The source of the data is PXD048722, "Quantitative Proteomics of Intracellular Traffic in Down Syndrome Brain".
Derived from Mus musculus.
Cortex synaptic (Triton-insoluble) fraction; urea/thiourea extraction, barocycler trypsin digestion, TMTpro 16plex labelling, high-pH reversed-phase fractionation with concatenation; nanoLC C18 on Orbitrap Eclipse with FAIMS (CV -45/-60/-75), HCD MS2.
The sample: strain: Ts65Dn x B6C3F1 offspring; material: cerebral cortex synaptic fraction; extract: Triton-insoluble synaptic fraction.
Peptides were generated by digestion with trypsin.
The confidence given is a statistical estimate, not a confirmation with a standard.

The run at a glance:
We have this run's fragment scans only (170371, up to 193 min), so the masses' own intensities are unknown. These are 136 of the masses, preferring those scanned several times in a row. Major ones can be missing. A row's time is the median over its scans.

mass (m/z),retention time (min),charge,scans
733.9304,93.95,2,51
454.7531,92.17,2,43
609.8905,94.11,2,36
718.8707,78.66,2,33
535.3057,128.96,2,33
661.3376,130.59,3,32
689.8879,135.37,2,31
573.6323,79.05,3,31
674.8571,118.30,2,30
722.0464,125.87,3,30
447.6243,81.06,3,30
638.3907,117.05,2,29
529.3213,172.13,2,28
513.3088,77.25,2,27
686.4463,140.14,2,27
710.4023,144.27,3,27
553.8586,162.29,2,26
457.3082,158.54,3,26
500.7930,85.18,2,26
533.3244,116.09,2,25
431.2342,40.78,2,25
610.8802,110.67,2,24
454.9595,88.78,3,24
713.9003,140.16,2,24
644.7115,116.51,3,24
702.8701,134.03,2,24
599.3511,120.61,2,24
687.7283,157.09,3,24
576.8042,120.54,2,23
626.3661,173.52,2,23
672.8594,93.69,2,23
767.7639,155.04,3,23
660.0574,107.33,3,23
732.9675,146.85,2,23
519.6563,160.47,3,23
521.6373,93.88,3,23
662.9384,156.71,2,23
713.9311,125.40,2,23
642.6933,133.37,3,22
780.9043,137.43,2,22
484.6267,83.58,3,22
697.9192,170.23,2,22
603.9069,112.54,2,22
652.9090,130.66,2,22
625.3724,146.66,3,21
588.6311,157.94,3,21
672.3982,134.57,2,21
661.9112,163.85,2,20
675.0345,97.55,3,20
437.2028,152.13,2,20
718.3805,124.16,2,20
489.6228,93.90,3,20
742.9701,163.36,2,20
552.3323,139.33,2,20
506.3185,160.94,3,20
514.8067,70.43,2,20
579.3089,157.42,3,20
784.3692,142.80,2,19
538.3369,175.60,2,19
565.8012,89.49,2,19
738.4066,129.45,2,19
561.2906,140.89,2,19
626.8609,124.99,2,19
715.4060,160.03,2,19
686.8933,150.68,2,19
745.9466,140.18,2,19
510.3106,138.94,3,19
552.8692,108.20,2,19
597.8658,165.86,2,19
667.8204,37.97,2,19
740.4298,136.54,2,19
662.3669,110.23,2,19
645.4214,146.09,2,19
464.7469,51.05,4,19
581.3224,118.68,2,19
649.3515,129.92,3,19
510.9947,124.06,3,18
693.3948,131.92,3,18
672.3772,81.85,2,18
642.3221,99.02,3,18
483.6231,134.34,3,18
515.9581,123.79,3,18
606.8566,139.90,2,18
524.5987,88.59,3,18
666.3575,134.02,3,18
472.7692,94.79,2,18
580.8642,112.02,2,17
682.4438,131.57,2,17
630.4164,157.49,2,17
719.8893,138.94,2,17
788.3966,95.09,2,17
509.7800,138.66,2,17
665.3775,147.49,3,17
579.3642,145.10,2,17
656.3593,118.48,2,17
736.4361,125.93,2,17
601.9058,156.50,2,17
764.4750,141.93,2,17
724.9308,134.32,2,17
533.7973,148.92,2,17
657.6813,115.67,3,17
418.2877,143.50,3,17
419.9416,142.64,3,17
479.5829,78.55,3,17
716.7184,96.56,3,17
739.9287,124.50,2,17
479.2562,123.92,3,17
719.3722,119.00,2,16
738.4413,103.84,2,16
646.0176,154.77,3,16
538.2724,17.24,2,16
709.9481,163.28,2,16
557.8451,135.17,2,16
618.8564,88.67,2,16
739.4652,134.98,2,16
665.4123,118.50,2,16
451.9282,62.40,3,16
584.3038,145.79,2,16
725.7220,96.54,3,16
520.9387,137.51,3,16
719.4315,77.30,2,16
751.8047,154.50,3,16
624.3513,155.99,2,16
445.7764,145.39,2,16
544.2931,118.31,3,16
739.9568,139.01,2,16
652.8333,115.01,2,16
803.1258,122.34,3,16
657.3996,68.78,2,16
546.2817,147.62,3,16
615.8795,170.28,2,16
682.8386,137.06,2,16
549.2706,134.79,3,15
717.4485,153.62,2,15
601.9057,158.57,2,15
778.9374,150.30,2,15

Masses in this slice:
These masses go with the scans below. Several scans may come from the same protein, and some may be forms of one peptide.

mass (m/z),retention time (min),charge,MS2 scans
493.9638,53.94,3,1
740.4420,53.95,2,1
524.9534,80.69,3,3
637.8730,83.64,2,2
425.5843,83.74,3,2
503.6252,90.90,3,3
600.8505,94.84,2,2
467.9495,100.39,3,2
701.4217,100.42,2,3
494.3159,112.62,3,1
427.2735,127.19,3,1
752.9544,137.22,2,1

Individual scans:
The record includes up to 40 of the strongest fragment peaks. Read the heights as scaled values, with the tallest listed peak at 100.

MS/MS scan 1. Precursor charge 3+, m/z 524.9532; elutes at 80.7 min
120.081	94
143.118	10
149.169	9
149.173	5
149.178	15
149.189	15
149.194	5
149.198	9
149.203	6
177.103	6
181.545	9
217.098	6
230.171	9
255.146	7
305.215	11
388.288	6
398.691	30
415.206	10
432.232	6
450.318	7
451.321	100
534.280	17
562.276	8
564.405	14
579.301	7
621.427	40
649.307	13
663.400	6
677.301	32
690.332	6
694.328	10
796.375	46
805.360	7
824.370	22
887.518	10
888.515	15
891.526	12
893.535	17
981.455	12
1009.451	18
Ion assignments:
y1 451.321
y2 564.405
y3 621.427
b7 677.301
b8 824.370
b10 1009.451
a7 649.307
a8 796.375
a10 981.455
imm F 120.081
cleaved tag 305.215
Possible peptides:
- FDGRGSGFQGLK[+304.2071] (0.85)
From: Inactive dipeptidyl peptidase 10 (Dpp10, Q6NXK7)

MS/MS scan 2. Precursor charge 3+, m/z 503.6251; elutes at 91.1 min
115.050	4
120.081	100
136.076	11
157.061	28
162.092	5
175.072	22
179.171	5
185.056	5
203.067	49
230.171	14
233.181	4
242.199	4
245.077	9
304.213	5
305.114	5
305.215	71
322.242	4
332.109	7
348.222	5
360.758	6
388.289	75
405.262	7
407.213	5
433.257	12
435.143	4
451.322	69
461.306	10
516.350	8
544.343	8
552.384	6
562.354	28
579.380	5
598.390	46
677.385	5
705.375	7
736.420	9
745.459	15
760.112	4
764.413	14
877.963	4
Ion assignments:
y1 451.322
y2 598.390
y3 745.459
b2 203.067
b3 332.109
b4 764.413
b2-H2O 185.056
a2 175.072
a4 736.420
int DE 245.077
int EK[+304.2071]-H2O 544.343
int EK[+304.2071] 562.354
int DEK[+304.2071] 677.385
imm F 120.081
cleaved tag 305.215
Possible peptides:
- SDEK[+304.2071]FFK[+304.2071] (0.98)
From: Inactive dipeptidyl peptidase 10 (Dpp10, Q6NXK7)

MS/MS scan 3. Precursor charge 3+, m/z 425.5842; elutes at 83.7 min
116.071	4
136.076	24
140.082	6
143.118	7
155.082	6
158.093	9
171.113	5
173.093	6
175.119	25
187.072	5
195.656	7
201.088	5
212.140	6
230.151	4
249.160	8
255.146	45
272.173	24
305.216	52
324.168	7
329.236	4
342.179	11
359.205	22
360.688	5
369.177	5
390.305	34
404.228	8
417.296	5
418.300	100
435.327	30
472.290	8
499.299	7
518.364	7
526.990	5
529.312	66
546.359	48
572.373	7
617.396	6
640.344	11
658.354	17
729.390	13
Ion assignments:
y1 175.119
y2 272.173
y3 359.205
y4 472.290
y5 529.312
y6 658.354
y7 729.390
b1 418.300
b2 546.359
b3 617.396
y1-NH3 158.093
y2-NH3 255.146
y3-NH3 342.179
y6-H2O 640.344
a1 390.305
a2 518.364
int GL-CO 143.118
int GL 171.113
int AE-CO 173.093
int EG 187.072
int AE 201.088
cleaved tag 305.216
Possible peptides:
- [+304.2071]-LQAEGLSPR (0.99)
From: Carbonyl reductase [NADPH] 1 (Cbr1, P48758) (or a close relative)

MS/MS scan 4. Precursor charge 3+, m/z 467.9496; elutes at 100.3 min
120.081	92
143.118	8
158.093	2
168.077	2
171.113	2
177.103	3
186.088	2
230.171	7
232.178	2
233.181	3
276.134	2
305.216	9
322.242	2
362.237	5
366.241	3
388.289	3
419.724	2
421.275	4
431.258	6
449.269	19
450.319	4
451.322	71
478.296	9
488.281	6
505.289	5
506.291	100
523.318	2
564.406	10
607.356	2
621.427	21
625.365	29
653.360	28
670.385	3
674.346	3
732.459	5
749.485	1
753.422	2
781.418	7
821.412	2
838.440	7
Compared with scan 1, this peptide measures about 171.01 Da lighter. Recurring here: scan 1's y1, y2 and y3. Moved by the same mass: scan 1's b7 to 506.291 (b3 here), b8 to 653.360 (b4 here), b10 to 838.440 (b6 here).
Ion assignments:
y1 451.322
y2 564.406
y3 621.427
y4 749.485
b1 362.237
b2 449.269
b3 506.291
b4 653.360
b5 781.418
b6 838.440
y4-NH3 732.459
b2-H2O 431.258
b3-H2O 488.281
b6-NH3 821.412
a2 421.275
a3 478.296
a4 625.365
a5 753.422
int GL-CO 143.118
int QG-CO 158.093
int GL 171.113
int QG 186.088
int FQ 276.134
imm F 120.081
cleaved tag 305.216
Possible peptides:
- [+304.2071]-GSGFQGLK[+304.2071] (0.99)
From: Inactive dipeptidyl peptidase 10 (Dpp10, Q6NXK7)

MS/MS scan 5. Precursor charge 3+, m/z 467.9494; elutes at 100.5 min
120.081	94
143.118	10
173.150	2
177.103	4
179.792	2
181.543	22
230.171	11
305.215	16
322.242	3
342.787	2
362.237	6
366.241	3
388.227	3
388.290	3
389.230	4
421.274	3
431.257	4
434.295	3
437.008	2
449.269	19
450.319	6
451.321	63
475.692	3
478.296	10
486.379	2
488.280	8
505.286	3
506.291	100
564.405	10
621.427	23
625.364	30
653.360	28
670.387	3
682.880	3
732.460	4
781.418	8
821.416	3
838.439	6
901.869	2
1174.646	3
Same precursor as scan 4 and at about the same time. The peaks in common include that scan's b2, b3, b4, b5, b6, y1, y2 and y3.
Ion assignments:
y1 451.321
y2 564.405
y3 621.427
b1 362.237
b2 449.269
b3 506.291
b4 653.360
b5 781.418
b6 838.439
y1-NH3 434.295
y4-NH3 732.460
b2-H2O 431.257
b3-H2O 488.280
b6-NH3 821.416
a2 421.274
a3 478.296
a4 625.364
imm F 120.081
cleaved tag 305.215
Possible peptides:
- [+304.2071]-GSGFQGLK[+304.2071] (0.99)
From: Inactive dipeptidyl peptidase 10 (Dpp10, Q6NXK7)

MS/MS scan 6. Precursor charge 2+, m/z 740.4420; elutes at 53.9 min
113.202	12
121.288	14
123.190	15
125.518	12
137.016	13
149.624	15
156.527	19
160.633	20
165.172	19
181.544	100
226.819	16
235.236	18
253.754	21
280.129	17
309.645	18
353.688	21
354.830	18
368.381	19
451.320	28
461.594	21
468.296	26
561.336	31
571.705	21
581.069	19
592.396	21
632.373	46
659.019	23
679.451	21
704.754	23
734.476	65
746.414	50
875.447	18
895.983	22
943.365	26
Ion assignments:
y1 451.320
y4 734.476
b3 561.336
b4 632.373
b5 746.414
Possible peptides:
- [+304.2071]-AGQANPSVK[+304.2071] (0.95)
From: Inactive dipeptidyl peptidase 10 (Dpp10, Q6NXK7)

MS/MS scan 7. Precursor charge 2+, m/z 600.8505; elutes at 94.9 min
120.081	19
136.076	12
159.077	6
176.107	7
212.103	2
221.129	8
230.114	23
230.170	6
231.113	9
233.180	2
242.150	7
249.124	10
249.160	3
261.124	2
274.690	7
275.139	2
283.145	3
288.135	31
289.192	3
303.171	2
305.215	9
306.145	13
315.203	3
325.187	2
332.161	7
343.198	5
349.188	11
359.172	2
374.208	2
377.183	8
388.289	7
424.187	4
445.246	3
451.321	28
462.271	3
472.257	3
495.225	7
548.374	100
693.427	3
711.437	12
Ion assignments:
y1 451.321
y2 548.374
y3 711.437
b2 249.124
b3 306.145
b4 377.183
y3-H2O 693.427
b2-H2O 231.113
b3-H2O 288.135
b4-H2O 359.172
b5-H2O 472.257
a2 221.129
a4 349.188
int TG 159.077
int TGA-H2O 212.103
int TGA 230.114
int GAL 242.150
int YP 261.124
int TGAL 343.198
int LYP 374.208
int ALYP 445.246
imm F 120.081
imm Y 136.076
cleaved tag 305.215
Possible peptides:
- FTGALYPK[+304.2071] (0.99)
From: Inactive dipeptidyl peptidase 10 (Dpp10, Q6NXK7)

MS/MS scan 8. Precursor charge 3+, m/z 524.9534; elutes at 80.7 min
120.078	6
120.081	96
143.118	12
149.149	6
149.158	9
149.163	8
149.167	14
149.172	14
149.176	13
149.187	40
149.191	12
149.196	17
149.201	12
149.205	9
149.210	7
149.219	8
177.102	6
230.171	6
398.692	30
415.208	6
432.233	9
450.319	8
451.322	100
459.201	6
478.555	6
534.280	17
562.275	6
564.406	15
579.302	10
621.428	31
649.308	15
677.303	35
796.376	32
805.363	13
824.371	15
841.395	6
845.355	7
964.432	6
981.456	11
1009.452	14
The same precursor as scan 1 and at about the same time. Shared peaks include that scan's b7, b8, b10, y1, y2 and y3.
Ion assignments:
y1 451.322
y2 564.406
y3 621.428
b7 677.303
b8 824.371
b10 1009.452
b4-NH3 459.201
a7 649.308
a8 796.376
a10 981.456
imm F 120.081
Possible peptides:
- FDGRGSGFQGLK[+304.2071] (0.85)
From: Inactive dipeptidyl peptidase 10 (Dpp10, Q6NXK7)

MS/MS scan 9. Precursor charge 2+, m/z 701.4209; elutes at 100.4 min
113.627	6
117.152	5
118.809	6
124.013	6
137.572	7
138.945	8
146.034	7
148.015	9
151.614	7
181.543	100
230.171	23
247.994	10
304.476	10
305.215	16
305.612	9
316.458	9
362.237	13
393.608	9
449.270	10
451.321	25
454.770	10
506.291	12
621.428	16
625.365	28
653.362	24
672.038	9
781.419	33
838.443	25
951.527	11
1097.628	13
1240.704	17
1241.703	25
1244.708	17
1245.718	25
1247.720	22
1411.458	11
The same neutral mass as scan 4, at another charge and at about the same time. Recurring here: that scan's b1, b2, b3, b4, b5, b6, y1 and y3.
Ion assignments:
y1 451.321
y3 621.428
b1 362.237
b2 449.270
b3 506.291
b4 653.362
b5 781.419
b6 838.443
b7 951.527
a4 625.365
cleaved tag 305.215
Possible peptides:
- [+304.2071]-GSGFQGLK[+304.2071] (0.99)
From: Inactive dipeptidyl peptidase 10 (Dpp10, Q6NXK7)

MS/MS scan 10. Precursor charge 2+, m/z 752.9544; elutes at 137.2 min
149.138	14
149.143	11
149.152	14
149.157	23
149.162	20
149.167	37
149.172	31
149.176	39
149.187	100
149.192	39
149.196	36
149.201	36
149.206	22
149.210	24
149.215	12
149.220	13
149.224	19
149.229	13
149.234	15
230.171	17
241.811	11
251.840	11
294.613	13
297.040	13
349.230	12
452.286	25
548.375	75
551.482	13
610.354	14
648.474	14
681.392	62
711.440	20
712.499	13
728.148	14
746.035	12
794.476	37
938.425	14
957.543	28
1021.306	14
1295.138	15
Against scan 7, the neutral mass is about 304.21 Da heavier. Shared peaks include scan 7's y2 and y3. Moved by the same mass: scan 7's b3 to 610.354, b4 to 681.392.
Ion assignments:
y2 548.375
y3 711.440
b1 452.286
b3 610.354
b4 681.392
b5 794.476
b6 957.543
Possible peptides:
- [+304.2071]-FTGALYPK[+304.2071] (0.99)
From: Inactive dipeptidyl peptidase 10 (Dpp10, Q6NXK7)

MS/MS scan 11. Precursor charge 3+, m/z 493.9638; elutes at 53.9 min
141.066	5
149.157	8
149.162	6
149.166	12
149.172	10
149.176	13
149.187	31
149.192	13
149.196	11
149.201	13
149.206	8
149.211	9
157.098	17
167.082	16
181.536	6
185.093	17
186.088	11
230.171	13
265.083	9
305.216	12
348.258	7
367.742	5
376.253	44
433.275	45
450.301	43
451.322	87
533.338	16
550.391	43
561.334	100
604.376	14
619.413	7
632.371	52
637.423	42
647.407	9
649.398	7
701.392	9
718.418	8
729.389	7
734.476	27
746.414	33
The same neutral mass as scan 6, in a different charge state and at about the same time. Recurring here: scan 6's b3, b4, b5, y1 and y4.
Ion assignments:
y1 451.322
y2 550.391
y3 637.423
y4 734.476
y4++ 367.742
b1 376.253
b2 433.275
b3 561.334
b4 632.371
b5 746.414
y3-H2O 619.413
b5-NH3 729.389
a1 348.258
a3 533.338
a4 604.376
a5 718.418
int PS-CO 157.098
int PS-H2O 167.082
int PS 185.093
int GQ 186.088
cleaved tag 305.216
Possible peptides:
- [+304.2071]-AGQANPSVK[+304.2071] (0.99)
From: Inactive dipeptidyl peptidase 10 (Dpp10, Q6NXK7)

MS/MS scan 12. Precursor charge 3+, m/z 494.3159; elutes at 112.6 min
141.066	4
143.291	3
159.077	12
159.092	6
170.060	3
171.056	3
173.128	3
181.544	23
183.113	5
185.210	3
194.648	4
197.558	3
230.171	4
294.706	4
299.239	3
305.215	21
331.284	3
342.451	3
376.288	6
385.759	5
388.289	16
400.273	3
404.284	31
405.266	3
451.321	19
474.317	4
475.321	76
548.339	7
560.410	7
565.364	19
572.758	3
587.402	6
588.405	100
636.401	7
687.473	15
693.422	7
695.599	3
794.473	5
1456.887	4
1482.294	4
Ion assignments:
y1 451.321
y2 565.364
y3 636.401
y4 693.422
y5 794.473
b1 404.284
b2 475.321
b3 588.405
b4 687.473
y2-NH3 548.339
a1 376.288
a3 560.410
int TG-H2O 141.066
int TG 159.077
cleaved tag 305.215
Possible peptides:
- [+304.2071]-VALVTGANK[+304.2071] (0.99)
From: Carbonyl reductase [NADPH] 1 (Cbr1, P48758) (or a close relative)

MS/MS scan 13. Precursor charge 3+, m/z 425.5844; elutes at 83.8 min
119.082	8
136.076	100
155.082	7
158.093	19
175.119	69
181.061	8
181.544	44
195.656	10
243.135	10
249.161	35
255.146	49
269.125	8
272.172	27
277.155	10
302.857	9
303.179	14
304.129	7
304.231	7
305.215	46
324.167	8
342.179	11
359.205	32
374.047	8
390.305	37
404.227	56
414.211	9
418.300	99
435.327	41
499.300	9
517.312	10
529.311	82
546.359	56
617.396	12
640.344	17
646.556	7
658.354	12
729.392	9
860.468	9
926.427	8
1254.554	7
The same precursor as scan 3 and at about the same time. Shared peaks include scan 3's b2, b3, y1, y2, y3, y5, y6 and y7.
Ion assignments:
y1 175.119
y2 272.172
y3 359.205
y5 529.311
y6 658.354
y7 729.392
b1 418.300
b2 546.359
b3 617.396
y1-NH3 158.093
y2-NH3 255.146
y3-NH3 342.179
y6-H2O 640.344
a1 390.305
cleaved tag 305.215
Possible peptides:
- [+304.2071]-LQAEGLSPR (0.99)
From: Carbonyl reductase [NADPH] 1 (Cbr1, P48758) (or a close relative)

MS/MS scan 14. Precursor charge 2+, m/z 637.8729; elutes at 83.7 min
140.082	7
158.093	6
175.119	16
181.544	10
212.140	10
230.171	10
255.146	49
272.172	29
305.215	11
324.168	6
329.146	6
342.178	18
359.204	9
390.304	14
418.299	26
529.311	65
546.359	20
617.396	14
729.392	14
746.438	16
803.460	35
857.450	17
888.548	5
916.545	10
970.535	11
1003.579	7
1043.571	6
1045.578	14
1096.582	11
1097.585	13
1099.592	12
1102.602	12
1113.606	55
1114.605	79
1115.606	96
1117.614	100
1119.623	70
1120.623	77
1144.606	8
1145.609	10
The same neutral mass as scan 13, at another charge and at about the same time. Recurring here: scan 13's b1, b2, b3, y1, y2, y3, y5 and y7.
Ion assignments:
y1 175.119
y2 272.172
y3 359.204
y5 529.311
y7 729.392
y8 857.450
b1 418.299
b2 546.359
b3 617.396
b4 746.438
b5 803.460
b6 916.545
b7 1003.579
y1-NH3 158.093
y2-NH3 255.146
y3-NH3 342.178
a1 390.304
a6 888.548
int QAE 329.146
cleaved tag 305.215
Possible peptides:
- [+304.2071]-LQAEGLSPR (0.99)
From: Carbonyl reductase [NADPH] 1 (Cbr1, P48758) (or a close relative)

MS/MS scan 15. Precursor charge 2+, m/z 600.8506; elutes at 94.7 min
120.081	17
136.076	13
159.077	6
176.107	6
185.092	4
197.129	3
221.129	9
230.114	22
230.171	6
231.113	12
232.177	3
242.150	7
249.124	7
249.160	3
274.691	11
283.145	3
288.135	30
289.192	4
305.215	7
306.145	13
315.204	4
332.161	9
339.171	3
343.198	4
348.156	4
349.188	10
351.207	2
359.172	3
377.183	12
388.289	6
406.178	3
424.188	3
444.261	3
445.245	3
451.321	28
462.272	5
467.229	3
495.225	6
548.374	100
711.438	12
The same precursor as scan 7 and at about the same time. The peaks in common include that scan's b2, b3, b4, y1, y2 and y3.
Ion assignments:
y1 451.321
y2 548.374
y3 711.438
b2 249.124
b3 306.145
b4 377.183
b2-H2O 231.113
b3-H2O 288.135
b4-H2O 359.172
a2 221.129
a4 349.188
int TG 159.077
int TGA 230.114
int GAL 242.150
int TGAL 343.198
int ALYP 445.245
imm F 120.081
imm Y 136.076
cleaved tag 305.215
Possible peptides:
- FTGALYPK[+304.2071] (0.99)
From: Inactive dipeptidyl peptidase 10 (Dpp10, Q6NXK7)

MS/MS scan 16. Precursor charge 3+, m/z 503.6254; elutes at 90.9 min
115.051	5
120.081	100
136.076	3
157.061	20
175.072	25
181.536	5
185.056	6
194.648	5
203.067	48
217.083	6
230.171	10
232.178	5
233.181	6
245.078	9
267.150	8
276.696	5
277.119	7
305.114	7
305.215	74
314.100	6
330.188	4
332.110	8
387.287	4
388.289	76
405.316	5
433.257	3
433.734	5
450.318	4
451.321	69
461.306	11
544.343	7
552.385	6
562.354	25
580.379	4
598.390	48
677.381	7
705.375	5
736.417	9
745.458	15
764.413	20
Same precursor as scan 2 and at about the same time. Shared peaks include scan 2's b2, b3, b4, y1, y2 and y3.
Ion assignments:
y1 451.321
y2 598.390
y3 745.458
b2 203.067
b3 332.110
b4 764.413
y2-H2O 580.379
b2-H2O 185.056
b3-H2O 314.100
a2 175.072
a4 736.417
int DE-CO 217.083
int DE 245.078
int EK[+304.2071]-H2O 544.343
int EK[+304.2071] 562.354
int DEK[+304.2071] 677.381
imm F 120.081
cleaved tag 305.215
Possible peptides:
- SDEK[+304.2071]FFK[+304.2071] (0.99)
From: Inactive dipeptidyl peptidase 10 (Dpp10, Q6NXK7)

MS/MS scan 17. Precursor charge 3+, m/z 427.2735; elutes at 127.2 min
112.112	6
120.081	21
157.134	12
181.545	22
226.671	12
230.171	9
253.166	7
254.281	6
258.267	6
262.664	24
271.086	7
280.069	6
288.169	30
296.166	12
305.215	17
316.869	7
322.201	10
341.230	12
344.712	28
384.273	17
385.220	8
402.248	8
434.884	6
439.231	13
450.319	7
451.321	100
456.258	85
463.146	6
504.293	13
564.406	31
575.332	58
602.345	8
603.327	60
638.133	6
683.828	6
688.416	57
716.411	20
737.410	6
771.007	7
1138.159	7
Ion assignments:
y1 451.321
y2 564.406
b3 341.230
b4 456.258
b5 603.327
b6 716.411
b4-NH3 439.231
a2 157.134
a5 575.332
a6 688.416
int LRD 385.220
imm F 120.081
cleaved tag 305.215
Possible peptides:
- ALRDFLLK[+304.2071] (0.99)
From: Carbonyl reductase [NADPH] 1 (Cbr1, P48758)

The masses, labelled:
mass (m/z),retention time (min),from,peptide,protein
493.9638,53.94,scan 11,[+304.2071]-AGQANPSVK[+304.2071],Dpp10
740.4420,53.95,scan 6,[+304.2071]-AGQANPSVK[+304.2071],Dpp10
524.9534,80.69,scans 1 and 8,FDGRGSGFQGLK[+304.2071],Dpp10
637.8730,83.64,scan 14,[+304.2071]-LQAEGLSPR,Cbr1 (or a close relative)
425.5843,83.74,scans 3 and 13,[+304.2071]-LQAEGLSPR,Cbr1 (or a close relative)
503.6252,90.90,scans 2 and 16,SDEK[+304.2071]FFK[+304.2071],Dpp10
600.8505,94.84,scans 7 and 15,FTGALYPK[+304.2071],Dpp10
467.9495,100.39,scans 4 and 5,[+304.2071]-GSGFQGLK[+304.2071],Dpp10
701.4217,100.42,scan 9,[+304.2071]-GSGFQGLK[+304.2071],Dpp10
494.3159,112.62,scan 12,[+304.2071]-VALVTGANK[+304.2071],Cbr1 (or a close relative)
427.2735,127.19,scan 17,ALRDFLLK[+304.2071],Cbr1
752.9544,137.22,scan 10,[+304.2071]-FTGALYPK[+304.2071],Dpp10

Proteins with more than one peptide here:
- Scans 1, 2, 4, 5, 6, 7, 8, 9, 10, 11, 15 and 16: 5 peptides of Inactive dipeptidyl peptidase 10 (Dpp10, Q6NXK7). These scans cover residues 270-277, 286-294, 600-611 and 664-670 of its 797 residues.
- Scans 3, 12, 13, 14 and 17: 3 peptides of Carbonyl reductase [NADPH] 1 (Cbr1, P48758). These scans cover residues 7-15, 50-58 and 72-79 of its 277 residues. 2 of the peptides could also come from a close relative.